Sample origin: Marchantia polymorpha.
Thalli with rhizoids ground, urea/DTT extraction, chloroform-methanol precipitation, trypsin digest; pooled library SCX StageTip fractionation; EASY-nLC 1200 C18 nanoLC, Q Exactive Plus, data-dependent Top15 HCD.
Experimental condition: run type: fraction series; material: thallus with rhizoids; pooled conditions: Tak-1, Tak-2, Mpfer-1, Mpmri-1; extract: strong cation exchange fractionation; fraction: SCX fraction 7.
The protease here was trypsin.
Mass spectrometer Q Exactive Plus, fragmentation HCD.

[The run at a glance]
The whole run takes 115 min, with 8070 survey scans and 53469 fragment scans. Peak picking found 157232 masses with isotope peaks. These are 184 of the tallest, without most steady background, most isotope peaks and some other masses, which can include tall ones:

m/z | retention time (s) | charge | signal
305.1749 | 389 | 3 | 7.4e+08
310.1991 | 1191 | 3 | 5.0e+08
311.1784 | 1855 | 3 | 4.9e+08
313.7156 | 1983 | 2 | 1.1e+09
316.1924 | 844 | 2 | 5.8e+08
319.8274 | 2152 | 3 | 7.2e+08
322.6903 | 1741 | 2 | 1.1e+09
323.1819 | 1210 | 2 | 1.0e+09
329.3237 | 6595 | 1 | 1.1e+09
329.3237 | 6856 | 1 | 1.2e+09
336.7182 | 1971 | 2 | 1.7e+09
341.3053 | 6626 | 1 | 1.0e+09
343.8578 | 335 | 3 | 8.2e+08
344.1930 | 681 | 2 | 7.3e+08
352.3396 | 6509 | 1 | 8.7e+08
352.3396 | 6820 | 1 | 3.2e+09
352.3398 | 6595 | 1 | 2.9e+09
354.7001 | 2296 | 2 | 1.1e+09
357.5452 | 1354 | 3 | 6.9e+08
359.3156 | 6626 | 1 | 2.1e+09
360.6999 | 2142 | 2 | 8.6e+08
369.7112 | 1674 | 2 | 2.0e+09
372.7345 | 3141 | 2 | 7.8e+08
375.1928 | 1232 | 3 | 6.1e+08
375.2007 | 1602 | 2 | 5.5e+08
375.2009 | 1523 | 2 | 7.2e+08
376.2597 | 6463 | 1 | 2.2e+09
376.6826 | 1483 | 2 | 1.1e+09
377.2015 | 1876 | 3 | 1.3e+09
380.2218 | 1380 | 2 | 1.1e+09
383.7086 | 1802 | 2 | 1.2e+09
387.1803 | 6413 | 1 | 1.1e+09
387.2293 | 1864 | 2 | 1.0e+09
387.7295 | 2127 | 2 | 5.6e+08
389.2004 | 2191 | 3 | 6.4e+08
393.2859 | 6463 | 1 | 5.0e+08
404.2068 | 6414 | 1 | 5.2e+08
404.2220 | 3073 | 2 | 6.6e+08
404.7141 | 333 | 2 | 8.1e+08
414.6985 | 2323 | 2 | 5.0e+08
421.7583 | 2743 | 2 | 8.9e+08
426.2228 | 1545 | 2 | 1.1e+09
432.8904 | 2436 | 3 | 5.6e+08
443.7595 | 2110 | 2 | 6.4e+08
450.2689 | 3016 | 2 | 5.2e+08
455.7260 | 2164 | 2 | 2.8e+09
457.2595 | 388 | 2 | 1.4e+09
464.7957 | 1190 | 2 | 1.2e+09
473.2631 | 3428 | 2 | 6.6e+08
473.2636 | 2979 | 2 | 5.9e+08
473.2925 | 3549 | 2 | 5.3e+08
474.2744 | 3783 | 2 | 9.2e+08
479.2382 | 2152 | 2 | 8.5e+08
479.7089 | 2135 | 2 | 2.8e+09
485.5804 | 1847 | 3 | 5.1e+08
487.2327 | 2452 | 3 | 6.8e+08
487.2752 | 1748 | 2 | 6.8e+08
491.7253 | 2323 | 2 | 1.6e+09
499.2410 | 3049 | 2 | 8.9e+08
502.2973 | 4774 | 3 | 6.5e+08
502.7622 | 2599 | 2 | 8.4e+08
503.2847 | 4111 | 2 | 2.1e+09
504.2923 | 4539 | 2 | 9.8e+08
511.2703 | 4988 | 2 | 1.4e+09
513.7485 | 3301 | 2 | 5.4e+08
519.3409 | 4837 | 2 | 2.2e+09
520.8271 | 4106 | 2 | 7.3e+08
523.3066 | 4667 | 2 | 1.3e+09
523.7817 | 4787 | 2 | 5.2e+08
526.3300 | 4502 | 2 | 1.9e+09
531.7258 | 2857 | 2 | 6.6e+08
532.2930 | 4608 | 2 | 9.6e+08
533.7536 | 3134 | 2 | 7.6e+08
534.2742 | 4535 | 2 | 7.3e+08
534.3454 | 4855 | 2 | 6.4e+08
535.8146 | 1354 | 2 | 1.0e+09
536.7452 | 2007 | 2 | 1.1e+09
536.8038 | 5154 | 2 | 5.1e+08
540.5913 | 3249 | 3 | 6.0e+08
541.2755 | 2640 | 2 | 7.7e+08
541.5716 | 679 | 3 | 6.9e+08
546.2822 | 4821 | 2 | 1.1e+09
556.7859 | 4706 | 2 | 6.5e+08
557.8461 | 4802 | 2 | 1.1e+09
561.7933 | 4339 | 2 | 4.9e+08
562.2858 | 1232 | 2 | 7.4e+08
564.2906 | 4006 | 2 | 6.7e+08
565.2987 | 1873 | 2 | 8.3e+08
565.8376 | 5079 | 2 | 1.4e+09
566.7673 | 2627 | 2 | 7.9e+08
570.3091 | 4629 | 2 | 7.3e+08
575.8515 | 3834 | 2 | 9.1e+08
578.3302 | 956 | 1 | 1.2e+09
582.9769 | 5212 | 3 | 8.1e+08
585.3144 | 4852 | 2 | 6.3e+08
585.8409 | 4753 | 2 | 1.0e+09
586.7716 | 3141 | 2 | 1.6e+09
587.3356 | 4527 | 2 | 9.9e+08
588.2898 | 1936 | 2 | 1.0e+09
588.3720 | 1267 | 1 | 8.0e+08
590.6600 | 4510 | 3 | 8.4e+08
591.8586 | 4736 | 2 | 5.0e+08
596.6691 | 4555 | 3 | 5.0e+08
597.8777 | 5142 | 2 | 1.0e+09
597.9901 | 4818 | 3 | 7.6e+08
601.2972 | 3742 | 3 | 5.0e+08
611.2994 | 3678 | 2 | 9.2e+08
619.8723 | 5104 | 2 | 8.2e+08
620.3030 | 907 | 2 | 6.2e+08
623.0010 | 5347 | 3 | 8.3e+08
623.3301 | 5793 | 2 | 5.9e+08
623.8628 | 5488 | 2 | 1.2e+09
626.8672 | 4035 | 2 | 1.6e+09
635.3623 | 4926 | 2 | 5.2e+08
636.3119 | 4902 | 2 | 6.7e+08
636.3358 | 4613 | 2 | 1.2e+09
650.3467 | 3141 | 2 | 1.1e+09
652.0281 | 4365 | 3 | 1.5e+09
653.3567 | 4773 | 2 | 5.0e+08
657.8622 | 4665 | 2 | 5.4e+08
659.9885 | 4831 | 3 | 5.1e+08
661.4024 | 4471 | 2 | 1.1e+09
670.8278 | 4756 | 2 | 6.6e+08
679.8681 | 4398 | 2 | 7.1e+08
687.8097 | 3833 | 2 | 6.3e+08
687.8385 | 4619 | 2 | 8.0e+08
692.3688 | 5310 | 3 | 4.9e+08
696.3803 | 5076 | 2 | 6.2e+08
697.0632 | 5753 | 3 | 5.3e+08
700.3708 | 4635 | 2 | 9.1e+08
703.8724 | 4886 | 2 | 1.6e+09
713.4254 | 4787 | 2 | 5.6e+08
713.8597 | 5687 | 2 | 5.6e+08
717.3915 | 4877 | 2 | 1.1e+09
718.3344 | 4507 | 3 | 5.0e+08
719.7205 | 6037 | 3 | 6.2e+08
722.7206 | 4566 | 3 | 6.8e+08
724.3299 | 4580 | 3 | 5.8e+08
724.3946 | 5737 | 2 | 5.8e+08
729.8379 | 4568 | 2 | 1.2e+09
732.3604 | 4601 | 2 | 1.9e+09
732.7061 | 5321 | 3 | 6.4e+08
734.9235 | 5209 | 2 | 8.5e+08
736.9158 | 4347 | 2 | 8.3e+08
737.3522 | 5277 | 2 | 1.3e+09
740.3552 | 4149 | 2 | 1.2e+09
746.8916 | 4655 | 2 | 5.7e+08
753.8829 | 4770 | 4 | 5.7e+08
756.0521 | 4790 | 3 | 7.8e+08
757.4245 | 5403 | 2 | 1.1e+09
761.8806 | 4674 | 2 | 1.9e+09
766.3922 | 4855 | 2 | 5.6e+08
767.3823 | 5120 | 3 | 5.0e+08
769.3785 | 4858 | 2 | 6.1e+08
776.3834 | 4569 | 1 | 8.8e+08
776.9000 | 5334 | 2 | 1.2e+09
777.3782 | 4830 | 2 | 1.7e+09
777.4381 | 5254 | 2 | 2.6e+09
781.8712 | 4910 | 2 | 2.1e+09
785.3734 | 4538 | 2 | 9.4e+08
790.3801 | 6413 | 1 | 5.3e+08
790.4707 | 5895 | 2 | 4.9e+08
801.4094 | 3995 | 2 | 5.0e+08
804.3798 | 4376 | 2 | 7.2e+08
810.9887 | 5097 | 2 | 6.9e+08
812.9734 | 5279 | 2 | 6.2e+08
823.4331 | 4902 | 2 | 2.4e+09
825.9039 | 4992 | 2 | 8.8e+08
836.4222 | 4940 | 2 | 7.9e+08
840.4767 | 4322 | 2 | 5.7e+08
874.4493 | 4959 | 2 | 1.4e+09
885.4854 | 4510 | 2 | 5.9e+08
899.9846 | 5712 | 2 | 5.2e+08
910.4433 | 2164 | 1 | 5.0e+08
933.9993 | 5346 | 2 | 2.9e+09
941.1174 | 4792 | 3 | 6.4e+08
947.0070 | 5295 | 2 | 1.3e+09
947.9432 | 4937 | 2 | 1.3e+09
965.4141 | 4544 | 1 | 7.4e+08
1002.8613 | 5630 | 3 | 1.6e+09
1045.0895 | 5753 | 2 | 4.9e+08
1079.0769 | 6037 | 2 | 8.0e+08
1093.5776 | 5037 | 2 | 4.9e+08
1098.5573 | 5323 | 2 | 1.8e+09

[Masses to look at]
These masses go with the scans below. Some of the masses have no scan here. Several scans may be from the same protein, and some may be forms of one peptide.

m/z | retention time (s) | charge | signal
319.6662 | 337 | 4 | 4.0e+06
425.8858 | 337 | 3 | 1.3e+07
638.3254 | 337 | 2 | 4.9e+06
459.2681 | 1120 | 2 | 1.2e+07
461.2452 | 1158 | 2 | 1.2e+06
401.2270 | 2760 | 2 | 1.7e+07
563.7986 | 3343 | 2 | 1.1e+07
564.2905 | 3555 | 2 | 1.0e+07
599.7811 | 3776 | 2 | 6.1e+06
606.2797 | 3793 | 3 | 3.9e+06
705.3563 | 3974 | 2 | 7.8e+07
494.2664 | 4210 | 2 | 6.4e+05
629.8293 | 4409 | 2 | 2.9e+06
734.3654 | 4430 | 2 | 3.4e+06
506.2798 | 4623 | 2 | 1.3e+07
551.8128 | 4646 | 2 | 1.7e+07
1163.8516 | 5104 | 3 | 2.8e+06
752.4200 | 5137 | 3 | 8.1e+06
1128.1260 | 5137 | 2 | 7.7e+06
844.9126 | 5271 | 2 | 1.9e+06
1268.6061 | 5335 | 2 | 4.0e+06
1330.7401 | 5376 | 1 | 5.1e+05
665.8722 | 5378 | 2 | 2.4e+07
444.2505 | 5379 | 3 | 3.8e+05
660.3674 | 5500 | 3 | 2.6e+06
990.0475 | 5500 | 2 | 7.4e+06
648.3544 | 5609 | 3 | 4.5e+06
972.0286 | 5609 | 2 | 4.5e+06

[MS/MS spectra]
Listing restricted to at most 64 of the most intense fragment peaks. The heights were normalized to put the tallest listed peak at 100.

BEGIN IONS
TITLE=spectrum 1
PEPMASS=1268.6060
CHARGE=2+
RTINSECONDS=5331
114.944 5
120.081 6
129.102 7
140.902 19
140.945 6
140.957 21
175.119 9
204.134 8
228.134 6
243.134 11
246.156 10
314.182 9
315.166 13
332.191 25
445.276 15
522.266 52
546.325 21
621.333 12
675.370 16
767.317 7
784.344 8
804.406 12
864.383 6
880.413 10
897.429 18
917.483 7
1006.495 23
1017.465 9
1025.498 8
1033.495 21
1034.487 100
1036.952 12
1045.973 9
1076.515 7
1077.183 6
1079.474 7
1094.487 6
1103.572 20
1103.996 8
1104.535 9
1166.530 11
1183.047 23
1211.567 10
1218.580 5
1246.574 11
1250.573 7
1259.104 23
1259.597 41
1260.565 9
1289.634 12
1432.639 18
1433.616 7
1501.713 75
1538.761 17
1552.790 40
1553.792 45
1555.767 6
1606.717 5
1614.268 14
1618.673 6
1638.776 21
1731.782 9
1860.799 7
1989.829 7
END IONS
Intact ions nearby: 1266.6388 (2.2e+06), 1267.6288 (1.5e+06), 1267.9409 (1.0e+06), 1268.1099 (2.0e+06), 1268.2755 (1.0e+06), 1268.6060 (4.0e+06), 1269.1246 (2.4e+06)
Proposed sequence: LGPSDAENLHPDADWLEETLQGK picked at isotope +1 [0.99]
What each peak is:
129.102 → y1-H2O
204.134 → y2
228.134 → internal NL
243.134 → internal LE
314.182 → y3-H2O
315.166 → y3-NH3
332.191 → y3
445.276 → y4
546.325 → y5
675.370 → y6
767.317 → b8-NH3
784.344 → b8
804.406 → y7
880.413 → b9-NH3
897.429 → b9
917.483 → y8
1006.495 → a10
1017.465 → b10-NH3
1033.495 → y18²⁺
1034.487 → b10
1036.952 → b19-H2O²⁺
1045.973 → b19²⁺
1103.572 → y9
1166.530 → b21²⁺
1183.047 → y21²⁺
1211.567 → y22²⁺
1218.580 → y10
1246.574 → b12
1259.104 → parent-H2O²⁺
1259.597 → parent-NH3²⁺
1289.634 → y11
1432.639 → b14
1501.713 → y13
1638.776 → y14
1731.782 → b16

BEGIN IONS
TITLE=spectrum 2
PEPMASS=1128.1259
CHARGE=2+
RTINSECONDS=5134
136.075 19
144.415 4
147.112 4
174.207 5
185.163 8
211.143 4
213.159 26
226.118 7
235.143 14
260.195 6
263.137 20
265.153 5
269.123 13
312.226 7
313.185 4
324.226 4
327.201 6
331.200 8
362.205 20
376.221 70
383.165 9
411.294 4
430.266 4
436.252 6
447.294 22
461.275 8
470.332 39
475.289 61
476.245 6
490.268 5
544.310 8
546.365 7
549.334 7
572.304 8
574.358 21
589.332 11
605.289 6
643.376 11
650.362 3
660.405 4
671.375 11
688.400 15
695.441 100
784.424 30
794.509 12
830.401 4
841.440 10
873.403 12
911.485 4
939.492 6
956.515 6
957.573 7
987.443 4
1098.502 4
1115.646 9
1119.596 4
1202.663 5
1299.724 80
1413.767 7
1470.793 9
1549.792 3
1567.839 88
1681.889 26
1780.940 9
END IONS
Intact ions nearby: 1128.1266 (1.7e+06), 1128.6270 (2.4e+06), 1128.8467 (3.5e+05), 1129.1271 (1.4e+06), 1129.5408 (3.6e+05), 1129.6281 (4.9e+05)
Proposed sequence: LVYVVNPGNPSGTYVPQPLLK [0.99]
What each peak is:
136.075 → imm(Y)
147.112 → y1
185.163 → a2
211.143 → internal PL
213.159 → b2
226.118 → internal PQ
235.143 → internal VY-CO
260.195 → y2
263.137 → internal VY
269.123 → internal NPG
313.185 → internal VVN
324.226 → internal PLL
362.205 → internal VYV
376.221 → b3
383.165 → internal NPGN
436.252 → internal PQPL
447.294 → a4
461.275 → internal VYVV
470.332 → y4
475.289 → b4
476.245 → internal YVVN
546.365 → a5
549.334 → internal PQPLL
574.358 → b5
605.289 → internal PSGTYV
650.362 → y12²⁺
660.405 → a6
671.375 → b6-NH3
688.400 → b6
695.441 → y6
784.424 → y15²⁺
794.509 → y7
841.440 → y16²⁺
939.492 → b9-NH3
956.515 → b9
957.573 → y8
1115.646 → y10
1202.663 → y11
1299.724 → y12
1413.767 → y13
1470.793 → y14
1567.839 → y15
1681.889 → y16
1780.940 → y17

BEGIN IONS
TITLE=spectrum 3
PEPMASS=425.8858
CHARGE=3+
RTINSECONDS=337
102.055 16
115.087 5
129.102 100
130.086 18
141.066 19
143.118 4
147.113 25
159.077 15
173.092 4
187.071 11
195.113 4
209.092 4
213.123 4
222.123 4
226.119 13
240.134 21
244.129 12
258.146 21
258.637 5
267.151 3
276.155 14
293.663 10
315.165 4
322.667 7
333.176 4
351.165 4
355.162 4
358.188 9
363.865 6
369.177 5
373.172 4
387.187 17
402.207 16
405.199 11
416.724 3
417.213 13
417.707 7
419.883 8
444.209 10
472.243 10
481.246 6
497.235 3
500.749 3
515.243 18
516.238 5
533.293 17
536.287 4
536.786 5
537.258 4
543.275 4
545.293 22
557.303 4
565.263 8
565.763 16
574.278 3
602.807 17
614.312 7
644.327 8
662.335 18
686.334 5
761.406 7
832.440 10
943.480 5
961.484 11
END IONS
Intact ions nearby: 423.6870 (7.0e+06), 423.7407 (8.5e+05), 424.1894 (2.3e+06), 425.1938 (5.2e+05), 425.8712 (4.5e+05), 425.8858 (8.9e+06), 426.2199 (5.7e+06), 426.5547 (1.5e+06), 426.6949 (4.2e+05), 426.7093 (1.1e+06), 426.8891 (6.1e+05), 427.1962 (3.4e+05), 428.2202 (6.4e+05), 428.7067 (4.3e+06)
Proposed sequence: ADKEAVEKEEK [0.99]
What each peak is:
102.055 → imm(E)
129.102 → y1-H2O
130.086 → y1-NH3
147.113 → y1
159.077 → a2
187.071 → b2
244.129 → internal DK
258.146 → y2-H2O
258.637 → y4-NH3²⁺
267.151 → y4²⁺
276.155 → y2
315.165 → b3
322.667 → y5-H2O²⁺
355.162 → internal DKE-H2O
363.865 → y9³⁺
373.172 → internal DKE
387.187 → y3-H2O
402.207 → y10³⁺
405.199 → y3
416.724 → y7²⁺
419.883 → parent-H2O³⁺
444.209 → b4
472.243 → y8-H2O²⁺
481.246 → y8²⁺
497.235 → b5-H2O
500.749 → b9²⁺
515.243 → b5
533.293 → y4
536.287 → y9-H2O²⁺
536.786 → y9-H2O²⁺ M+1
545.293 → y9²⁺
602.807 → y10²⁺
614.312 → b6
644.327 → y5-H2O
662.335 → y5
761.406 → y6
832.440 → y7
943.480 → y8-H2O
961.484 → y8

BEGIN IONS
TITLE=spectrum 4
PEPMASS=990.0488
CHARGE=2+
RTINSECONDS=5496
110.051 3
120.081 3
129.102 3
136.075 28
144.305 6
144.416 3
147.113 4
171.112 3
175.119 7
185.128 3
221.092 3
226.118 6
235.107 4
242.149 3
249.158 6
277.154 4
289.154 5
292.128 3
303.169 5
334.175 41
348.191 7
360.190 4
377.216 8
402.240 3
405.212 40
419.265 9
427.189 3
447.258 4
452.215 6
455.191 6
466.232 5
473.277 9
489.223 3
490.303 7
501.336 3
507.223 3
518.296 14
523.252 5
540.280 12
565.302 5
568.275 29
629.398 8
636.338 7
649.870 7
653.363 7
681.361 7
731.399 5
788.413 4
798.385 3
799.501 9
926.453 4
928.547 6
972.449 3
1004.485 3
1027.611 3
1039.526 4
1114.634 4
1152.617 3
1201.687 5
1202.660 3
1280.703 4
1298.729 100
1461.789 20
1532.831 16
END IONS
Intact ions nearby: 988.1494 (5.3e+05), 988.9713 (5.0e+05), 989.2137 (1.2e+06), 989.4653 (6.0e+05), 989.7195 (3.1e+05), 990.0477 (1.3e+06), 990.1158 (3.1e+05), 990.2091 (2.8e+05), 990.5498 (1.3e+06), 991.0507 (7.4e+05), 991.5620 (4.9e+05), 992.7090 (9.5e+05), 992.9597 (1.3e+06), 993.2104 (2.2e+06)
Proposed sequence: IGYIAYPSSVEGLGAQLLK [0.99]
What each peak is:
129.102 → y1-H2O
136.075 → imm(Y)
147.113 → y1
171.112 → b2
185.128 → internal IA
221.092 → internal GY
235.107 → internal AY
242.149 → internal QL
249.158 → internal YI-CO
277.154 → internal YI
334.175 → b3
348.191 → internal YIA
405.212 → internal GYIA
419.265 → a4
447.258 → b4
490.303 → a5
501.336 → y4
518.296 → b5
629.398 → y6
649.870 → y13²⁺
653.363 → a6
681.361 → b6
731.399 → y14²⁺
799.501 → y8
928.547 → y9
1027.611 → y10
1114.634 → y11
1201.687 → y12
1280.703 → y13-H2O
1298.729 → y13
1461.789 → y14
1532.831 → y15

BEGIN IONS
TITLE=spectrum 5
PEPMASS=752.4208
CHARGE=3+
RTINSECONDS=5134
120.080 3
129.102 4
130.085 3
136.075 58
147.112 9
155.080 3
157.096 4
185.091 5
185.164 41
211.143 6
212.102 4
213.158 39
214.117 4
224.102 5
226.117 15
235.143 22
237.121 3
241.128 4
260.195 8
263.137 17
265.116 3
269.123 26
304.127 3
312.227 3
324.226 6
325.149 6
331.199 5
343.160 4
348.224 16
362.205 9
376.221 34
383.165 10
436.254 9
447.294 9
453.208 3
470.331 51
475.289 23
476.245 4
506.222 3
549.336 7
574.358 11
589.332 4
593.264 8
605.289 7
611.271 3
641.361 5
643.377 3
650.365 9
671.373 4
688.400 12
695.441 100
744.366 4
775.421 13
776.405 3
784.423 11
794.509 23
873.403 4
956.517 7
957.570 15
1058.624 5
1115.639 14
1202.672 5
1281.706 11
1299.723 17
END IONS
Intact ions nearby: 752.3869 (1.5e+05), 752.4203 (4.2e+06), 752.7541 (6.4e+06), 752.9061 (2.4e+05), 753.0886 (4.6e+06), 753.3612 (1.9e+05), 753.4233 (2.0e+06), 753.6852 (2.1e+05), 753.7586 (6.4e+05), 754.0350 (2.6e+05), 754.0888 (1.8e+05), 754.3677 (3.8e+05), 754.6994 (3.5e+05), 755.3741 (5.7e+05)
The same neutral mass as scan 2, in a different charge state and at about the same time. The peaks in common include scan 2's y6, y7, y8, y10, y11, y12, y12²⁺ and y15²⁺.
Proposed sequence: LVYVVNPGNPSGTYVPQPLLK [0.99]
What each peak is:
129.102 → y1-H2O
130.085 → y1-NH3
136.075 → imm(Y)
147.112 → y1
155.080 → internal PG
157.096 → internal PS-CO
185.091 → internal PS
185.164 → a2
211.143 → internal PL
212.102 → internal NP
213.158 → b2
214.117 → internal VN
226.117 → internal PQ
235.143 → internal VY-CO
237.121 → internal TY-CO
260.195 → y2
263.137 → internal VY
265.116 → internal TY
269.123 → internal NPG
324.226 → internal PLL
343.160 → internal PSGT
348.224 → y6²⁺
362.205 → internal VYV
376.221 → b3
383.165 → internal NPGN
436.254 → internal PQPL
447.294 → a4
453.208 → internal PGNPS
470.331 → y4
475.289 → b4
476.245 → internal YVVN
506.222 → internal PSGTY
549.336 → internal PQPLL
574.358 → b5
605.289 → internal PSGTYV
641.361 → y12-H2O²⁺
650.365 → y12²⁺
671.373 → b6-NH3
688.400 → b6
695.441 → y6
775.421 → y15-H2O²⁺
784.423 → y15²⁺
794.509 → y7
956.517 → b9
957.570 → y8
1058.624 → y9
1115.639 → y10
1202.672 → y11
1281.706 → y12-H2O
1299.723 → y12

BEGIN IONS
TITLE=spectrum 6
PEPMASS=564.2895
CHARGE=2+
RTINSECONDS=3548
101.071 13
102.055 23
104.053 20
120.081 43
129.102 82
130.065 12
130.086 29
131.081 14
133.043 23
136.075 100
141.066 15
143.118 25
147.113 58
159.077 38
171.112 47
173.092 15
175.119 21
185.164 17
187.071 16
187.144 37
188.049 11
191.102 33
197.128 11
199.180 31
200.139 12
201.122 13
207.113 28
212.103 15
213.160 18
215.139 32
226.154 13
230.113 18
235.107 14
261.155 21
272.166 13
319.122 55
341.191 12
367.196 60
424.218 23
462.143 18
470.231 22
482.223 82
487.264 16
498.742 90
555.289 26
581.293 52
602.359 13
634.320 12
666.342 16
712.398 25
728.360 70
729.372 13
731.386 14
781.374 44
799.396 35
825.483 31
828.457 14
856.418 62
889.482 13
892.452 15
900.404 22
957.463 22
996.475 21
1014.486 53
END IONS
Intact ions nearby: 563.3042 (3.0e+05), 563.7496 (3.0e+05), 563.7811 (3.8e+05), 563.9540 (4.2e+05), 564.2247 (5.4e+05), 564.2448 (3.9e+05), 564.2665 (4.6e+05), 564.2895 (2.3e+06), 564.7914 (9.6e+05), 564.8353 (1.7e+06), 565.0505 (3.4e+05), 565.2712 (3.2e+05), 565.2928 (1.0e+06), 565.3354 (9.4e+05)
Proposed sequence: LGTGAFVN(deam)GYK [0.99]
What each peak is:
120.081 → imm(F)
129.102 → y1-H2O
130.086 → y1-NH3
131.081 → internal GT-CO
136.075 → imm(Y)
141.066 → internal GT-H2O
143.118 → a2
147.113 → y1
159.077 → internal GT
171.112 → b2
212.103 → internal TGA-H2O
230.113 → internal TGA
367.196 → y3
470.231 → y9-H2O²⁺
482.223 → y4
498.742 → y10-H2O²⁺
581.293 → y5
728.360 → y6
799.396 → y7
856.418 → y8
957.463 → y9
996.475 → y10-H2O
1014.486 → y10

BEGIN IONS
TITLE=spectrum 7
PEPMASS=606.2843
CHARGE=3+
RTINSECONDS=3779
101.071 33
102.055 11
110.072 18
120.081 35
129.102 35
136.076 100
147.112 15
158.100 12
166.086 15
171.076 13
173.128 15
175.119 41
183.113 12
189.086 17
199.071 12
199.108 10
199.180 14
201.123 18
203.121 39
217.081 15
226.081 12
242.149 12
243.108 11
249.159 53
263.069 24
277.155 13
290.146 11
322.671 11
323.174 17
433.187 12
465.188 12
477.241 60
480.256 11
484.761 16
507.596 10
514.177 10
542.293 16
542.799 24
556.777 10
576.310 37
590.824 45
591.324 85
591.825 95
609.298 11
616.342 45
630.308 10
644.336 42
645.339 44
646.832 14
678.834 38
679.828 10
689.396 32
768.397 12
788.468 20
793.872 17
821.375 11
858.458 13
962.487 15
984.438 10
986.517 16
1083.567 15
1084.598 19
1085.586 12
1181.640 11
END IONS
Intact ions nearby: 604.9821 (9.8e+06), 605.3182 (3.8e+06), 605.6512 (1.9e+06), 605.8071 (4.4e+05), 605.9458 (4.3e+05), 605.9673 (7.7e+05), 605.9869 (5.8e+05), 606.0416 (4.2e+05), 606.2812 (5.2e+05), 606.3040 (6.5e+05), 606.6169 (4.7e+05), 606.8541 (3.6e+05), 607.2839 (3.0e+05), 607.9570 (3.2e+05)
Proposed sequence: TDNEPFKVEM(ox)EGFTR picked at isotope +1 [0.90]
What each peak is:
102.055 → imm(E)
120.081 → imm(F)
175.119 → y1
189.086 → a2
199.071 → b2-H2O
217.081 → b2
480.256 → y4
556.777 → y9²⁺
609.298 → y5
630.308 → y10²⁺
646.832 → y11-CH4SO²⁺
678.834 → y11²⁺
821.375 → y7-CH4SO
984.438 → y8

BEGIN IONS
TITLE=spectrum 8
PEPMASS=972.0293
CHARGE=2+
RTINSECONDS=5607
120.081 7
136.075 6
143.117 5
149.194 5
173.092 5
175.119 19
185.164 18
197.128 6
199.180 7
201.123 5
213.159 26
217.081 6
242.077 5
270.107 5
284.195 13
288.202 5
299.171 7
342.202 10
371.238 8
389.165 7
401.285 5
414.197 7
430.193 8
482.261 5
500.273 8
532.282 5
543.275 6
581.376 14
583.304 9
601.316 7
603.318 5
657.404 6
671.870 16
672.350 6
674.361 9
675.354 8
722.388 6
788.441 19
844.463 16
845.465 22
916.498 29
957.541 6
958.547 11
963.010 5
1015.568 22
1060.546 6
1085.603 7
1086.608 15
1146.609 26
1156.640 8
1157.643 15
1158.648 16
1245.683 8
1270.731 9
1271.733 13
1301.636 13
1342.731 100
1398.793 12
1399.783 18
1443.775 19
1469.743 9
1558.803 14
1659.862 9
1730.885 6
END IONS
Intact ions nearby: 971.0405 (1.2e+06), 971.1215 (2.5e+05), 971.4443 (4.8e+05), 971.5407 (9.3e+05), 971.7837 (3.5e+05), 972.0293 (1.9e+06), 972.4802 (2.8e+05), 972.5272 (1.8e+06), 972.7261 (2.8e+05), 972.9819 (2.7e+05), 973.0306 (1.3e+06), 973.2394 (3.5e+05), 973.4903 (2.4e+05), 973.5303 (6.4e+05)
Proposed sequence: VLATDTPVMVQMQQLLR [0.99]
What each peak is:
173.092 → internal AT
175.119 → y1
185.164 → a2
197.128 → internal PV
213.159 → b2
217.081 → internal TD
284.195 → b3
288.202 → y2
389.165 → internal ATDT
401.285 → y3
482.261 → b5-H2O
500.273 → b5
583.304 → b6-H2O
601.316 → b6
657.404 → y5
671.870 → y11²⁺
722.388 → y12²⁺
788.441 → y6
916.498 → y7
963.010 → parent-H2O²⁺
1015.568 → y8
1146.609 → y9
1245.683 → y10
1342.731 → y11
1443.775 → y12
1558.803 → y13
1659.862 → y14
1730.885 → y15

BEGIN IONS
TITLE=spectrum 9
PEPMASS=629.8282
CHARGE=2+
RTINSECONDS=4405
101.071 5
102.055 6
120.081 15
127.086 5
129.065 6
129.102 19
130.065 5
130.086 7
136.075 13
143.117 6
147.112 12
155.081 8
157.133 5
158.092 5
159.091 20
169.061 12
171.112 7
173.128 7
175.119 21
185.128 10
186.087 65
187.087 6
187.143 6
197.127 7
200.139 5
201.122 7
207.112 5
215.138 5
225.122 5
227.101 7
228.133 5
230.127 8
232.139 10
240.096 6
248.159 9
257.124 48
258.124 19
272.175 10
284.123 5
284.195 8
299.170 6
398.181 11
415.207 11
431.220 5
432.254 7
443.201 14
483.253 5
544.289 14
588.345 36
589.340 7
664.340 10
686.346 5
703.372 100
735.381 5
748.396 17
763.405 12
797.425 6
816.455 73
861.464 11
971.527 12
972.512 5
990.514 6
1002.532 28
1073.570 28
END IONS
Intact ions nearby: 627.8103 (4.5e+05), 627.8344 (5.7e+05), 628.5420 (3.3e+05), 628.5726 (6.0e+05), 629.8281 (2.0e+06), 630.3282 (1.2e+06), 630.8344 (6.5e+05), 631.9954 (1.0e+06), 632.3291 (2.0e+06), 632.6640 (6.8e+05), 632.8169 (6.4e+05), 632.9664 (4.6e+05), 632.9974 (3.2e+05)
Proposed sequence: GQAWIN(deam)GVSIGR [0.99]
What each peak is:
101.071 → imm(Q)
143.117 → internal IG-CO
158.092 → a2
159.091 → imm(W)
169.061 → b2-NH3
171.112 → internal IG
173.128 → internal SI-CO
175.119 → y1
186.087 → b2
201.122 → internal SI
230.127 → internal AW-CO
232.139 → y2
240.096 → b3-NH3
257.124 → b3
258.124 → internal AW
415.207 → a4
432.254 → y4
443.201 → b4
588.345 → y6
686.346 → y7-NH3
703.372 → y7
816.455 → y8
1002.532 → y9
1073.570 → y10

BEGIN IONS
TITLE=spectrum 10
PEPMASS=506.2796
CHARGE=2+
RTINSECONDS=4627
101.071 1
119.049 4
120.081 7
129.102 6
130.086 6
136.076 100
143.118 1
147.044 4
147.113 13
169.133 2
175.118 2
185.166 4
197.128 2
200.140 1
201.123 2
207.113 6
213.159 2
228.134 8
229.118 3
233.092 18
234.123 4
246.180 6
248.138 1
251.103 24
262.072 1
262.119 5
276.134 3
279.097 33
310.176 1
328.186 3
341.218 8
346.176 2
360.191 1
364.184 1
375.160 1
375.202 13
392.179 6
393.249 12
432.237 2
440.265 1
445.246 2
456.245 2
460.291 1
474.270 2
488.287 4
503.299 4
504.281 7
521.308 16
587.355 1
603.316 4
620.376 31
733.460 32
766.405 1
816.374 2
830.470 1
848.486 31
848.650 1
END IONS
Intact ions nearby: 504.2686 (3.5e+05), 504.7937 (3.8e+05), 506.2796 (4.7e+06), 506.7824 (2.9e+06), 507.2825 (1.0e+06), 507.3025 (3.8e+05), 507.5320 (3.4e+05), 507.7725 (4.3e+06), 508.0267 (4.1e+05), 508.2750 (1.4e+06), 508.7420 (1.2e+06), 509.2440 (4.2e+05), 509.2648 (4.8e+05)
Proposed sequence: YDIVQFVK [0.99]
What each peak is:
101.071 → imm(Q)
120.081 → imm(F)
129.102 → y1-H2O
130.086 → y1-NH3
136.076 → imm(Y)
147.113 → y1
185.166 → internal IV-CO
200.140 → internal VQ-CO
201.123 → internal DI-CO
213.159 → internal IV
228.134 → internal VQ
229.118 → internal DI
246.180 → y2
248.138 → internal QF-CO
251.103 → a2
276.134 → internal QF
279.097 → b2
328.186 → internal DIV
341.218 → internal IVQ
364.184 → a3
375.202 → internal VQF
392.179 → b3
393.249 → y3
456.245 → internal DIVQ
474.270 → internal VQFV
488.287 → internal IVQF
503.299 → y4-H2O
504.281 → y4-NH3
521.308 → y4
620.376 → y5
733.460 → y6
830.470 → y7-H2O
848.486 → y7

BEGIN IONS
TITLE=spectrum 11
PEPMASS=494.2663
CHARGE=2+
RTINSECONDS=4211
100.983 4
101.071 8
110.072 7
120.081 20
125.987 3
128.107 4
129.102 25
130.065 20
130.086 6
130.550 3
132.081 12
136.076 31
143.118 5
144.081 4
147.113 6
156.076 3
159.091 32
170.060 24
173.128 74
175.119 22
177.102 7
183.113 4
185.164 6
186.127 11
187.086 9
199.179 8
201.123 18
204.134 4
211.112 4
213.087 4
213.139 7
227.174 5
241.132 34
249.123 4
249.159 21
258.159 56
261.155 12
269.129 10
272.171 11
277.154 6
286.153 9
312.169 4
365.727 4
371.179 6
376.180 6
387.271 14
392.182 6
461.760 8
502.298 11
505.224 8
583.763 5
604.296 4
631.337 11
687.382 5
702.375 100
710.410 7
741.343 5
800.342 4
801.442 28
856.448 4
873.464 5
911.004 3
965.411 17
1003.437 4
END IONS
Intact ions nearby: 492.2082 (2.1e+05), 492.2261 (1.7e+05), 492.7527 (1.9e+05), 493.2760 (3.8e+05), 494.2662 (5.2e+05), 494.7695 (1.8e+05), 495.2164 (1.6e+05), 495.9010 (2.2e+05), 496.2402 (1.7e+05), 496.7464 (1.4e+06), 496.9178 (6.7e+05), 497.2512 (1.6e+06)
Proposed sequence: WVAEDVLR [0.99]
What each peak is:
159.091 → imm(W)
175.119 → y1
258.159 → a2
286.153 → b2
387.271 → y3
502.298 → y4
631.337 → y5
702.375 → y6
801.442 → y7

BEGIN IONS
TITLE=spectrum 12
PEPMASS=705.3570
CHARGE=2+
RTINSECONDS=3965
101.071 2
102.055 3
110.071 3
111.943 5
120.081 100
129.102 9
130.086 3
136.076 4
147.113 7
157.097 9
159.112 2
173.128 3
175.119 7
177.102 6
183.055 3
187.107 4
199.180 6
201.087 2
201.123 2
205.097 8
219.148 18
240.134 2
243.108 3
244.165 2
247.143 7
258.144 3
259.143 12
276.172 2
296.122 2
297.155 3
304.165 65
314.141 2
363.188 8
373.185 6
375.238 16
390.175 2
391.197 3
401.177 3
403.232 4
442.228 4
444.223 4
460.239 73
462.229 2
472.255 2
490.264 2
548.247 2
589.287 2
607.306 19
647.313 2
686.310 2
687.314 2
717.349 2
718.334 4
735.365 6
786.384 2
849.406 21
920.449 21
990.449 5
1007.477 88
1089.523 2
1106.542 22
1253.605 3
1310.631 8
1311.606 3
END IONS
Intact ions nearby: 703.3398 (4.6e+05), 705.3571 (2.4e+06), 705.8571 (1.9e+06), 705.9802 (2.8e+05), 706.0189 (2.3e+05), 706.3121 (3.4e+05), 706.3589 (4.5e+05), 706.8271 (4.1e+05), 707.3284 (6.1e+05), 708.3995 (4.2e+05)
Proposed sequence: VGFVSANQFPSEK [0.99]
What each peak is:
101.071 → imm(Q)
102.055 → imm(E)
120.081 → imm(F)
129.102 → a2
130.086 → y1-NH3
147.113 → y1
157.097 → b2
159.112 → internal VS-CO
177.102 → internal GF-CO
187.107 → internal VS
205.097 → internal GF
219.148 → internal FV-CO
243.108 → internal NQ
247.143 → internal FV
258.144 → y2-H2O
276.172 → a3
304.165 → b3
363.188 → y3
373.185 → internal QFP
375.238 → a4
390.175 → internal NQF
391.197 → internal GFVS
401.177 → internal SANQ
403.232 → b4
442.228 → y4-H2O
460.239 → y4
472.255 → b5-H2O
490.264 → b5
607.306 → y5
647.313 → y12-NH3²⁺
717.349 → y6-H2O
718.334 → y6-NH3
735.365 → y6
849.406 → y7
920.449 → y8
990.449 → y9-NH3
1007.477 → y9
1089.523 → y10-NH3
1106.542 → y10
1253.605 → y11
1310.631 → y12

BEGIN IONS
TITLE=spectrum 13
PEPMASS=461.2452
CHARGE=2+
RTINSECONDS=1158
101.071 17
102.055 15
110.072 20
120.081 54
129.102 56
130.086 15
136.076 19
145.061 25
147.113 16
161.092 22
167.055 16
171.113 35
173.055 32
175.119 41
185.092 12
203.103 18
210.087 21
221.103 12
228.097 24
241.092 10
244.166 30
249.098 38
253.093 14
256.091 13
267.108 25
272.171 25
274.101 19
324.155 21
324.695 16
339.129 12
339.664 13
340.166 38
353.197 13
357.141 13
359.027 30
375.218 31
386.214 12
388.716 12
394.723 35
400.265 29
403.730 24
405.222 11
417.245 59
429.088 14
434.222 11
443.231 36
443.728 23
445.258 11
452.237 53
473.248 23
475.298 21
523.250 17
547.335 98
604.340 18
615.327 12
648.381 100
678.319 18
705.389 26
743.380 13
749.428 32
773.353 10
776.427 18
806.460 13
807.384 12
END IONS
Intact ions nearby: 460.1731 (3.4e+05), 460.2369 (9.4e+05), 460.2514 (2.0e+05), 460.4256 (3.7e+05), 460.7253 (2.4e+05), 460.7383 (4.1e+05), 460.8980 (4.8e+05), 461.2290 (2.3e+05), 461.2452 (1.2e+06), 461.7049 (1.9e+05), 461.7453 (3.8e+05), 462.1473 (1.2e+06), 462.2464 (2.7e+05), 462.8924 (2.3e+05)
Proposed sequence: N(deam)GTTFRPK [0.99]
What each peak is:
120.081 → imm(F)
129.102 → y1-H2O
130.086 → y1-NH3
145.061 → a2
147.113 → y1
173.055 → b2
185.092 → internal TT-H2O
203.103 → internal TT
244.166 → y2
256.091 → b3-H2O
274.101 → b3
324.695 → y5²⁺
339.664 → b6²⁺
357.141 → b4-H2O
375.218 → y6²⁺
394.723 → y7-H2O²⁺
400.265 → y3
403.730 → y7²⁺
405.222 → internal TFR
452.237 → parent-H2O²⁺
547.335 → y4
648.381 → y5
678.319 → b6
749.428 → y6

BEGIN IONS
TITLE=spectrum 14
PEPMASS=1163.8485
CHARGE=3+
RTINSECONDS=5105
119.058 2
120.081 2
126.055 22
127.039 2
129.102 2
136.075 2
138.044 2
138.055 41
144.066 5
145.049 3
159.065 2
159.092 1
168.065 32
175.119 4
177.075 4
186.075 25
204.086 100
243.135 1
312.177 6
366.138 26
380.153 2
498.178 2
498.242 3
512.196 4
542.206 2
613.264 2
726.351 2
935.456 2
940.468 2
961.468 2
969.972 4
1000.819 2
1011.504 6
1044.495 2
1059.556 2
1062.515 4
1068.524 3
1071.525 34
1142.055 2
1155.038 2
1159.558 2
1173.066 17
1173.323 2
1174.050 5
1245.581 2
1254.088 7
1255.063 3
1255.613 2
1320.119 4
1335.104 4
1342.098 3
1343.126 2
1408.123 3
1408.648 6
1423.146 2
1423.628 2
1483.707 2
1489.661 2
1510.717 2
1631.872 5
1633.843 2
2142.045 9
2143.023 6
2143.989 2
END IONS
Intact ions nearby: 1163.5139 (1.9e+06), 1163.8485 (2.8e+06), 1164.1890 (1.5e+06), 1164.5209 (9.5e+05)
Proposed sequence: IDNLTQWGATLLDADHR carrying about 1550 Da of N-glycan of unsettled composition, taking the precursor as the M+1 isotope peak [0.90]
What each peak is:
138.055 → HexNAc fragment oxonium
144.066 → HexNAc fragment oxonium
159.092 → imm(W)
168.065 → HexNAc-2H2O oxonium
175.119 → y1
186.075 → HexNAc-H2O oxonium
204.086 → HexNAc oxonium
312.177 → y2
366.138 → HexHexNAc oxonium
498.242 → y4
512.196 → HexHexNAcFuc oxonium
613.264 → y5
726.351 → y6
940.468 → y8
969.972 → Y0²⁺
1011.504 → y9
1068.524 → y10
1071.525 → Y1²⁺
1173.066 → Y2²⁺
1254.088 → Y3²⁺
1335.104 → Y4²⁺
1483.707 → y13
2142.045 → Y1

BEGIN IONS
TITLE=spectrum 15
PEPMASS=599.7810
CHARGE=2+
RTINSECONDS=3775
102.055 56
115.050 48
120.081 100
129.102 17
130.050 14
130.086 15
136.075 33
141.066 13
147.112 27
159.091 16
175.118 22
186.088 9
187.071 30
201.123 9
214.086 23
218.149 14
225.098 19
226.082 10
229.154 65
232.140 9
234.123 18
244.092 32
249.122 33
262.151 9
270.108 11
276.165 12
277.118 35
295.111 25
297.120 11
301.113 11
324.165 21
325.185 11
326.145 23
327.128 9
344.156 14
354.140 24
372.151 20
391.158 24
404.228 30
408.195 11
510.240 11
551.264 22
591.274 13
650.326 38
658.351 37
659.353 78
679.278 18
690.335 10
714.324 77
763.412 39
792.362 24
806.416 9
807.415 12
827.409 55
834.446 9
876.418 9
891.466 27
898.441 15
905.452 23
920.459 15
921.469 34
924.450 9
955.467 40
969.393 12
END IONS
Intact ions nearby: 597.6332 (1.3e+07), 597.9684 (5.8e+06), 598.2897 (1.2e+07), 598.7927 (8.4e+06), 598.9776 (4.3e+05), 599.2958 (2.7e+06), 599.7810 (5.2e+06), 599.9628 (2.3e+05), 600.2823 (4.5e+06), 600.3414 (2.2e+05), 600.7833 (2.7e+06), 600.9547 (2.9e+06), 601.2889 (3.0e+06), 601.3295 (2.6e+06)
Proposed sequence: GGEGAIYM(ox)WAK [0.99]
What each peak is:
102.055 → imm(E)
115.050 → b2
129.102 → y1-H2O
130.086 → y1-NH3
136.075 → imm(Y)
147.112 → y1
159.091 → imm(W)
201.123 → y2-NH3
218.149 → y2
226.082 → b3-H2O
244.092 → b3
301.113 → b4
344.156 → a5
354.140 → b5-H2O
372.151 → b5
404.228 → y3
551.264 → y4
650.326 → y5-CH4SO
714.324 → y5
763.412 → y6-CH4SO
827.409 → y6
834.446 → y7-CH4SO
891.466 → y8-CH4SO
898.441 → y7
955.467 → y8

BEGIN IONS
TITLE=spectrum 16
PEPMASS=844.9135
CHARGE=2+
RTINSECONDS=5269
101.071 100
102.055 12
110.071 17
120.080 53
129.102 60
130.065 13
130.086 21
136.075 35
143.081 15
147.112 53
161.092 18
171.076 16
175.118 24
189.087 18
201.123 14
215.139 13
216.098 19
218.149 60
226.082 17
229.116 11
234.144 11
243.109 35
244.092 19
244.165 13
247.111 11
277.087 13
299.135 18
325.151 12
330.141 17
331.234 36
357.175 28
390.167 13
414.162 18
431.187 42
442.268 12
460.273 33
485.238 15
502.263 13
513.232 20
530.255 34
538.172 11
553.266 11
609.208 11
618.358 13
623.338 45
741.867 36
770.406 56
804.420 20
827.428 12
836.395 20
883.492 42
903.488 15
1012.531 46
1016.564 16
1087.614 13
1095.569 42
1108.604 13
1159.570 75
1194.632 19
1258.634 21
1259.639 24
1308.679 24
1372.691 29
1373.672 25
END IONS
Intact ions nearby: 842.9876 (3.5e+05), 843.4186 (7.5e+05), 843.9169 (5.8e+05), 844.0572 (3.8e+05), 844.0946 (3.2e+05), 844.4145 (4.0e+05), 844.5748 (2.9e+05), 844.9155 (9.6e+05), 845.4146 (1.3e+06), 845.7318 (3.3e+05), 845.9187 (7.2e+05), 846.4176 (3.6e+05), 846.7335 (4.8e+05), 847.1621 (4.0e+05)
Proposed sequence: TSQNVM(ox)ELFYEIAK [0.99]
What each peak is:
101.071 → imm(Q)
102.055 → imm(E)
120.080 → imm(F)
129.102 → y1-H2O
130.086 → y1-NH3
136.075 → imm(Y)
147.112 → y1
161.092 → a2
171.076 → b2-H2O
189.087 → b2
201.123 → y2-NH3
216.098 → internal SQ
218.149 → y2
243.109 → internal QN
247.111 → internal VM(ox)
277.087 → internal M(ox)E
299.135 → b3-H2O
330.141 → internal SQN
331.234 → y3
390.167 → internal M(ox)EL
414.162 → b4-NH3
431.187 → b4
442.268 → y4-H2O
460.273 → y4
502.263 → a5
513.232 → b5-NH3
530.255 → b5
553.266 → internal ELFY
623.338 → y5
741.867 → y12-H2O²⁺
770.406 → y6
836.395 → parent-NH3²⁺
883.492 → y7
1012.531 → y8
1095.569 → y9-CH4SO
1159.570 → y9
1194.632 → y10-CH4SO
1258.634 → y10
1259.639 → y10 M+1
1308.679 → y11-CH4SO

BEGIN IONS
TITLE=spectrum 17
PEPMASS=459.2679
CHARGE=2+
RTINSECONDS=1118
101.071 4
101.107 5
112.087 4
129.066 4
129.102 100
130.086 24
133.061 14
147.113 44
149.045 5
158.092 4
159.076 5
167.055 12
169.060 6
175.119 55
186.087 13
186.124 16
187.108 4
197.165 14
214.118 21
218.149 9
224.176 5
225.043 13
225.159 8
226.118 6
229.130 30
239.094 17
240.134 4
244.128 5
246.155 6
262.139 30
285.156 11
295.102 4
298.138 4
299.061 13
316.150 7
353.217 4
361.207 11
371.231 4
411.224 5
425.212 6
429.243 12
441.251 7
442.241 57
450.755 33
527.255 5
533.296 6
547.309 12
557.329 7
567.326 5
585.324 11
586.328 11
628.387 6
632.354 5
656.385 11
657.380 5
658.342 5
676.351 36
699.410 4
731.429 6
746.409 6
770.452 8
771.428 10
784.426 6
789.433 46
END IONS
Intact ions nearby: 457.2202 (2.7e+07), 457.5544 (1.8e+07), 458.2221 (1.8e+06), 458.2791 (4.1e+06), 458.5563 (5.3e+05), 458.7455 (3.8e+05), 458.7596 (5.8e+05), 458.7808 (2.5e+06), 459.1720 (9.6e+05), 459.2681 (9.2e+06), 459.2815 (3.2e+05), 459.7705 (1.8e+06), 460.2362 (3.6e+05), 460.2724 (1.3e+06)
Proposed sequence: KLESVVDK [0.99]
What each peak is:
101.107 → a1
129.102 → y1-H2O
130.086 → y1-NH3
147.113 → y1
224.176 → b2-H2O
225.159 → b2-NH3
244.128 → y2-H2O
262.139 → y2
298.138 → internal ESV-H2O
316.150 → internal ESV
353.217 → b3-H2O
361.207 → y3
371.231 → b3
450.755 → parent-NH3²⁺
547.309 → y5
557.329 → b5
658.342 → y6-H2O
676.351 → y6
771.428 → b7
789.433 → y7

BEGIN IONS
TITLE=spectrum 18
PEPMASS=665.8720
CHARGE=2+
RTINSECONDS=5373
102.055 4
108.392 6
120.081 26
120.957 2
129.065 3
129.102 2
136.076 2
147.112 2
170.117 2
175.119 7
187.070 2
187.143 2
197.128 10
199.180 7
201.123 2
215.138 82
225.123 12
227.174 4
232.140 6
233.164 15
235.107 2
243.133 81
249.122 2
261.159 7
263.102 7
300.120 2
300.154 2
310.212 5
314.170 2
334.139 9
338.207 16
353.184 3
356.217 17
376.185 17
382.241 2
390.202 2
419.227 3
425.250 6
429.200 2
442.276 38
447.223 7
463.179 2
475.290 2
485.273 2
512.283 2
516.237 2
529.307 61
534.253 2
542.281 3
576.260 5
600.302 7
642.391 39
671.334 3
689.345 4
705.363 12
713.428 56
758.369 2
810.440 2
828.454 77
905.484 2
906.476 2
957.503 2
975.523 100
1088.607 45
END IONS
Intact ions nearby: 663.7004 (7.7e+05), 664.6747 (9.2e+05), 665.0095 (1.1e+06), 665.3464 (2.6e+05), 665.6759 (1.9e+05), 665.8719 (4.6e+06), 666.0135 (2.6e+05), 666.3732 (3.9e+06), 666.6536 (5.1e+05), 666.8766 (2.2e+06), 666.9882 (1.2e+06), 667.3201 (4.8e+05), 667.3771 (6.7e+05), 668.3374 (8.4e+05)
Proposed sequence: EIIFDALSPLGR [0.99]
What each peak is:
102.055 → a1
120.081 → imm(F)
175.119 → y1
187.070 → internal DA
199.180 → internal II-CO
201.123 → internal LS
215.138 → a2
225.123 → b2-H2O
227.174 → internal II
232.140 → y2
233.164 → internal IF-CO
235.107 → internal FD-CO
243.133 → b2
261.159 → internal IF
263.102 → internal FD
300.154 → internal DAL
334.139 → internal FDA
338.207 → b3-H2O
356.217 → b3
376.185 → internal IFD
425.250 → y4-NH3
442.276 → y4
447.223 → internal IFDA
485.273 → b4-H2O
512.283 → y5-NH3
529.307 → y5
600.302 → b5-H2O
642.391 → y6
671.334 → b6-H2O
689.345 → b6
713.428 → y7
810.440 → y8-H2O
828.454 → y8
957.503 → y9-H2O
975.523 → y9
1088.607 → y10

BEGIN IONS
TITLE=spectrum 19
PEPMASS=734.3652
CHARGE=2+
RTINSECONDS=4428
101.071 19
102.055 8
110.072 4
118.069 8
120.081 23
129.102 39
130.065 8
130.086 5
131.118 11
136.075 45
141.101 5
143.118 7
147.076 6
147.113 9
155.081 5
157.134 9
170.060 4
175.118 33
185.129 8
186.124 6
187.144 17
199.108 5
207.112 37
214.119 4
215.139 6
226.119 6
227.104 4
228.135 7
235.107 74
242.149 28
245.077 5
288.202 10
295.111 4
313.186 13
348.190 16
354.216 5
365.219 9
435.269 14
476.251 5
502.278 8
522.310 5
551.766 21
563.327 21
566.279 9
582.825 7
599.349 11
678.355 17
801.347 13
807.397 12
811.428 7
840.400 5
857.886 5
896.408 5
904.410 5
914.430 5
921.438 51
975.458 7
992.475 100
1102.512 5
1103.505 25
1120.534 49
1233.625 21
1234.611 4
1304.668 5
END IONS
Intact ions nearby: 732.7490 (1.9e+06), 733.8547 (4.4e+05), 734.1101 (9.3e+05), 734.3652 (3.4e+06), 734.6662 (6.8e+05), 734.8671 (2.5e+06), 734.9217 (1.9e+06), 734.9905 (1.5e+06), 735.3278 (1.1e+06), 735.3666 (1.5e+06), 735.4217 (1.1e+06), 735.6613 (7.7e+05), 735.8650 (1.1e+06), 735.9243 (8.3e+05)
Proposed sequence: YALQANEDQFLR [0.99]
What each peak is:
101.071 → imm(Q)
102.055 → imm(E)
120.081 → imm(F)
136.075 → imm(Y)
157.134 → internal AL-CO
175.118 → y1
185.129 → internal AL
207.112 → a2
235.107 → b2
242.149 → internal LQ
245.077 → internal ED
288.202 → y2
313.186 → internal ALQ
348.190 → b3
435.269 → y3
476.251 → b4
551.766 → y9-H2O²⁺
563.327 → y4
678.355 → y5
807.397 → y6
904.410 → y7-NH3
921.438 → y7
975.458 → y8-NH3
992.475 → y8
1103.505 → y9-NH3
1120.534 → y9
1233.625 → y10

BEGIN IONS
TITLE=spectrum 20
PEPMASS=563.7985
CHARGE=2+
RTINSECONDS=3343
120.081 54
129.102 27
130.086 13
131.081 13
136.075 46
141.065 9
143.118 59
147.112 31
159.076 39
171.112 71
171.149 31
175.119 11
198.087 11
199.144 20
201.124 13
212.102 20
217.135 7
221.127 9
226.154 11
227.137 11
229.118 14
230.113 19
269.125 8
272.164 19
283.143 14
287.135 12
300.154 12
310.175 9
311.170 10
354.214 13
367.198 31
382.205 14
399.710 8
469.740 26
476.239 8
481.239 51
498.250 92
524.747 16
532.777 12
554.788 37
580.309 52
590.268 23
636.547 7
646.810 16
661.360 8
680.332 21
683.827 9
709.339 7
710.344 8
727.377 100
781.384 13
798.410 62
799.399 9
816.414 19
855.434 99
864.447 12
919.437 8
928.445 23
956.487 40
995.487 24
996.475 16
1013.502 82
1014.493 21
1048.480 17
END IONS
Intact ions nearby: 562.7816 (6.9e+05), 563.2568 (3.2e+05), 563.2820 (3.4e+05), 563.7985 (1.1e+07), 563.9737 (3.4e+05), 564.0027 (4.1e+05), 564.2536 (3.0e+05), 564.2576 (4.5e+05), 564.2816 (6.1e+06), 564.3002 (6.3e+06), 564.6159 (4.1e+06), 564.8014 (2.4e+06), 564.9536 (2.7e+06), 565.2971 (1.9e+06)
Against scan 6, this peptide measures about 0.98 Da lighter. Shared peaks include scan 6's b2, y1 and y3. Shifted by that mass: scan 6's y4 to 481.239, y5 to 580.309, y6 to 727.377, y7 to 798.410, y8 to 855.434.
Proposed sequence: LGTGAFVNGYK [0.99]
What each peak is:
120.081 → imm(F)
129.102 → y1-H2O
130.086 → y1-NH3
131.081 → internal GT-CO
136.075 → imm(Y)
141.065 → internal GT-H2O
143.118 → a2
147.112 → y1
159.076 → internal GT
171.112 → b2
212.102 → internal TGA-H2O
230.113 → internal TGA
272.164 → b3
287.135 → internal GTGA
310.175 → y2
311.170 → b4-H2O
367.198 → y3
382.205 → b5-H2O
399.710 → y7²⁺
469.740 → y9-H2O²⁺
481.239 → y4
498.250 → y10-H2O²⁺
554.788 → parent-H2O²⁺
580.309 → y5
710.344 → y6-NH3
727.377 → y6
781.384 → y7-NH3
798.410 → y7
799.399 → b9-H2O
855.434 → y8
956.487 → y9
995.487 → y10-H2O
996.475 → y10-NH3
1013.502 → y10

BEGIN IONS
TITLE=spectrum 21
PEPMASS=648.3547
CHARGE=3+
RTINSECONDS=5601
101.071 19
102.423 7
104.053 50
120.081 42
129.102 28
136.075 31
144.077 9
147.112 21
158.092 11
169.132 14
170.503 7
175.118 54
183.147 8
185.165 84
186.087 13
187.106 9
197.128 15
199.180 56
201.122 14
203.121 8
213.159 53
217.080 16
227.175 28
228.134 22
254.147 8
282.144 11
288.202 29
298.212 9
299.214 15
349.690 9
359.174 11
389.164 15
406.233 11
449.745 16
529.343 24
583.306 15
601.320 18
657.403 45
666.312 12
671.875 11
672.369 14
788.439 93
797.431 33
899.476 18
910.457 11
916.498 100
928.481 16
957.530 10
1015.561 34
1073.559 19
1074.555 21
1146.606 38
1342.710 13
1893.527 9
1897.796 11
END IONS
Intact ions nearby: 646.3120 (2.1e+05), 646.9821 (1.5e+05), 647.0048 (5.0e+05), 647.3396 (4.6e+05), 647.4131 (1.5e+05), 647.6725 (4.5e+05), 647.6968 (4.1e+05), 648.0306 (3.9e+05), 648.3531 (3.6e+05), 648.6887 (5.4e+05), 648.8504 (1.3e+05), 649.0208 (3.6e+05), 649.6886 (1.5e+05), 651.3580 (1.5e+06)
The same neutral mass as scan 8, in a different charge state and at about the same time. The peaks in common include that scan's y2, y5, y6, y7, y8, y9, y11 and y11²⁺.
Proposed sequence: VLATDTPVMVQMQQLLR [0.99]
What each peak is:
101.071 → imm(Q)
104.053 → imm(M)
158.092 → y1-NH3
169.132 → internal PV-CO
175.118 → y1
185.165 → a2
197.128 → internal PV
199.180 → internal LL-CO
213.159 → b2
217.080 → internal TD
227.175 → internal LL
228.134 → internal VQ
288.202 → y2
359.174 → internal MVQ
389.164 → internal ATDT
529.343 → y4
583.306 → b6-H2O
601.320 → b6
657.403 → y5
671.875 → y11²⁺
788.439 → y6
797.431 → b8
899.476 → y7-NH3
910.457 → b9-H2O
916.498 → y7
928.481 → b9
1015.561 → y8
1146.606 → y9
1342.710 → y11

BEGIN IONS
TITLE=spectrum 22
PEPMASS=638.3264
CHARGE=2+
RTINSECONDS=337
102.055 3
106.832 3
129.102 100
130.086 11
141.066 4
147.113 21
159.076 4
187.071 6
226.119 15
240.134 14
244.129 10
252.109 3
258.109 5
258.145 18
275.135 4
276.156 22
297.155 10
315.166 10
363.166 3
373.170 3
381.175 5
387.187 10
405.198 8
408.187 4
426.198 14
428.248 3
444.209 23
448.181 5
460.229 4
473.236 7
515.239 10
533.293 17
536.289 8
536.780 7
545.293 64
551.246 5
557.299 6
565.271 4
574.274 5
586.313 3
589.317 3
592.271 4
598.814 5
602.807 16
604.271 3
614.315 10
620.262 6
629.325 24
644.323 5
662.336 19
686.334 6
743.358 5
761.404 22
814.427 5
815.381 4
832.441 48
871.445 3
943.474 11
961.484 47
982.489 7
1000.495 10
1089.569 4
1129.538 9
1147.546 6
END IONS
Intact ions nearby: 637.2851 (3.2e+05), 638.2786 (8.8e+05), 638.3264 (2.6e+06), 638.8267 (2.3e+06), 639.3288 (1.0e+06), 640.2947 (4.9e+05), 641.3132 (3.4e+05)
The same neutral mass as scan 3, at another charge and at about the same time. Recurring here: that scan's y3, y4, y5, y6, y7, y8, y9²⁺ and y10²⁺.
Proposed sequence: ADKEAVEKEEK [0.99]
What each peak is:
102.055 → imm(E)
129.102 → y1-H2O
130.086 → y1-NH3
147.113 → y1
159.076 → a2
187.071 → b2
244.129 → internal DK
258.145 → y2-H2O
276.156 → y2
297.155 → b3-H2O
315.166 → b3
373.170 → internal DKE
387.187 → y3-H2O
405.198 → y3
426.198 → b4-H2O
428.248 → internal KEAV
444.209 → b4
533.293 → y4
536.289 → y9-H2O²⁺
536.780 → y9-NH3²⁺
545.293 → y9²⁺
565.271 → b10²⁺
602.807 → y10²⁺
614.315 → b6
629.325 → parent-H2O²⁺
644.323 → y5-H2O
662.336 → y5
743.358 → b7
761.404 → y6
814.427 → y7-H2O
832.441 → y7
871.445 → b8
943.474 → y8-H2O
961.484 → y8
982.489 → b9-H2O
1000.495 → b9
1089.569 → y9
1129.538 → b10

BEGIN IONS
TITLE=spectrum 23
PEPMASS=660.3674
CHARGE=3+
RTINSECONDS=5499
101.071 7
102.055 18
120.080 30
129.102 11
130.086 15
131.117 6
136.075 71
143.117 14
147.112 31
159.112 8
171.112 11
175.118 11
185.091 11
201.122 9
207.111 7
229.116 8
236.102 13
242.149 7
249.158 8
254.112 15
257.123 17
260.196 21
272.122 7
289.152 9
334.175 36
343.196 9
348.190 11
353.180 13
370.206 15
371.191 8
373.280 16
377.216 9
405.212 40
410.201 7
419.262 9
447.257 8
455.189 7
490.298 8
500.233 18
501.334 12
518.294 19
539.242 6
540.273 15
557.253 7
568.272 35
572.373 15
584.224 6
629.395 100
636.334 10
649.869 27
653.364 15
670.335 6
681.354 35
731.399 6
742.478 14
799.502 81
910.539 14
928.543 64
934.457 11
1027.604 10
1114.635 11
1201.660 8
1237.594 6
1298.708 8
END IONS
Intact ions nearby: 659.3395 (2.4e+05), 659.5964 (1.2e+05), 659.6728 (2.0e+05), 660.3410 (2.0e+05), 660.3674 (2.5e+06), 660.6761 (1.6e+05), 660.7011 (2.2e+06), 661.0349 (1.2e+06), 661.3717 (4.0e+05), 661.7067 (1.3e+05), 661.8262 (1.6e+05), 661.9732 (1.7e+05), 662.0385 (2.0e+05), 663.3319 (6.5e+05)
The same neutral mass as scan 4, in a different charge state and at about the same time. Recurring here: scan 4's y6, y8, y9, y10, y11, y13, y13²⁺ and y14²⁺.
Proposed sequence: IGYIAYPSSVEGLGAQLLK [0.99]
What each peak is:
101.071 → imm(Q)
102.055 → imm(E)
129.102 → y1-H2O
130.086 → y1-NH3
136.075 → imm(Y)
143.117 → a2
147.112 → y1
171.112 → b2
185.091 → internal PS
201.122 → internal VE-CO
229.116 → internal VE
242.149 → internal QL
254.112 → internal PSS-H2O
257.123 → internal GAQ
260.196 → y2
272.122 → internal PSS
334.175 → b3
348.190 → internal YIA
370.206 → internal LGAQ
371.191 → internal PSSV
373.280 → y3
405.212 → internal GYIA
419.262 → a4
447.257 → b4
490.298 → a5
500.233 → internal PSSVE
501.334 → y4
518.294 → b5
557.253 → internal PSSVEG
572.373 → y5
629.395 → y6
649.869 → y13²⁺
653.364 → a6
681.354 → b6
731.399 → y14²⁺
742.478 → y7
799.502 → y8
910.539 → y9-H2O
928.543 → y9
934.457 → b9-H2O
1027.604 → y10
1114.635 → y11
1201.660 → y12
1237.594 → b12
1298.708 → y13

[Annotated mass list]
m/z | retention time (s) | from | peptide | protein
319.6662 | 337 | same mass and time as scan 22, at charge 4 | ADKEAVEKEEK | Glucosidase 2 subunit beta (A0AAF6BWG9)
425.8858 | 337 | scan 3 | ADKEAVEKEEK | Glucosidase 2 subunit beta (A0AAF6BWG9)
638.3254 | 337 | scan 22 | ADKEAVEKEEK | Glucosidase 2 subunit beta (A0AAF6BWG9)
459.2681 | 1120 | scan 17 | KLESVVDK | Glucosidase 2 subunit beta (A0AAF6BWG9)
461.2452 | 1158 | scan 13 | N(deam)GTTFRPK | GST N-terminal domain-containing protein (A0A176WAB1)
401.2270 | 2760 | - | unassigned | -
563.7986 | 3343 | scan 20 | LGTGAFVNGYK | GST N-terminal domain-containing protein (A0A176WAB1)
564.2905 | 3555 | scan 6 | LGTGAFVN(deam)GYK | GST N-terminal domain-containing protein (A0A176WAB1)
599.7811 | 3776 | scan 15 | GGEGAIYM(ox)WAK | Aminotransferase class I/classII large domain-containing protein (A0A176WCJ0)
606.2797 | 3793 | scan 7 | TDNEPFKVEM(ox)EGFTR picked at isotope +1 | Beta-galactosidase (A0AAF6B559)
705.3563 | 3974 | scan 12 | VGFVSANQFPSEK | GST N-terminal domain-containing protein (A0A176WAB1)
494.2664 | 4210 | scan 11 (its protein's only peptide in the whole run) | WVAEDVLR | C2H2-type domain-containing protein (A0A176VT56) (rests on one peptide)
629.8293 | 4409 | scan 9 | GQAWIN(deam)GVSIGR | Beta-galactosidase (A0AAF6B559)
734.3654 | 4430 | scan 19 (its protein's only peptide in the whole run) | YALQANEDQFLR | PCI domain-containing protein (A0AAF6ALH5) (rests on one peptide)
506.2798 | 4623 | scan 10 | YDIVQFVK | Beta-galactosidase (A0AAF6B559)
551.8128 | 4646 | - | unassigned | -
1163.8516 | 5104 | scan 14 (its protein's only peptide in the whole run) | IDNLTQWGATLLDADHR carrying about 1550 Da of N-glycan of unsettled composition, taking the precursor as the M+1 isotope peak | PLAT domain-containing protein (A0A176W4K8) (rests on one peptide)
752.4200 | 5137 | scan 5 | LVYVVNPGNPSGTYVPQPLLK | Aminotransferase class I/classII large domain-containing protein (A0A176WCJ0)
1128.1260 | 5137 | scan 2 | LVYVVNPGNPSGTYVPQPLLK | Aminotransferase class I/classII large domain-containing protein (A0A176WCJ0)
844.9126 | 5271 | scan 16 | TSQNVM(ox)ELFYEIAK | Uncharacterized protein (A0A176VR73)
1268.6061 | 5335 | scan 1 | LGPSDAENLHPDADWLEETLQGK picked at isotope +1 | Aminotransferase class I/classII large domain-containing protein (A0A176WCJ0)
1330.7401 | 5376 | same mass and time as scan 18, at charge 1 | EIIFDALSPLGR | Aminotransferase class I/classII large domain-containing protein (A0A176WCJ0)
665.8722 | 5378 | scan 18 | EIIFDALSPLGR | Aminotransferase class I/classII large domain-containing protein (A0A176WCJ0)
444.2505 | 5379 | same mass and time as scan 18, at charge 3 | EIIFDALSPLGR | Aminotransferase class I/classII large domain-containing protein (A0A176WCJ0)
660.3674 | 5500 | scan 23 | IGYIAYPSSVEGLGAQLLK | Aminotransferase class I/classII large domain-containing protein (A0A176WCJ0)
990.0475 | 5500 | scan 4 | IGYIAYPSSVEGLGAQLLK | Aminotransferase class I/classII large domain-containing protein (A0A176WCJ0)
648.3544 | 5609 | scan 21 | VLATDTPVMVQMQQLLR | Aminotransferase class I/classII large domain-containing protein (A0A176WCJ0)
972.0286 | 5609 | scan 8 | VLATDTPVMVQMQQLLR | Aminotransferase class I/classII large domain-containing protein (A0A176WCJ0)

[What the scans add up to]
- Scans 1, 2, 4, 5, 8, 15, 18, 21 and 23: 6 peptides of Aminotransferase class I/classII large domain-containing protein (AXG93_1508s1070, A0A176WCJ0). These scans cover residues 64-80, 193-215, 223-243, 297-315, 355-366 and 371-381 of its 455 residues.
- Scans 3, 17 and 22: 2 peptides of Glucosidase 2 subunit beta (Mp_7g05650, A0AAF6BWG9). These scans cover residues 186-193 and 196-206 of its 559 residues.
- Scans 6, 12, 13 and 20: 3 peptides of GST N-terminal domain-containing protein (AXG93_669s1070, A0A176WAB1). These scans cover residues 163-186 and 244-251 of its 413 residues.
- Scans 7, 9 and 10: 3 peptides of Beta-galactosidase (Mp_4g01390, A0AAF6B559). These scans cover residues 96-103, 143-157 and 657-668 of its 859 residues.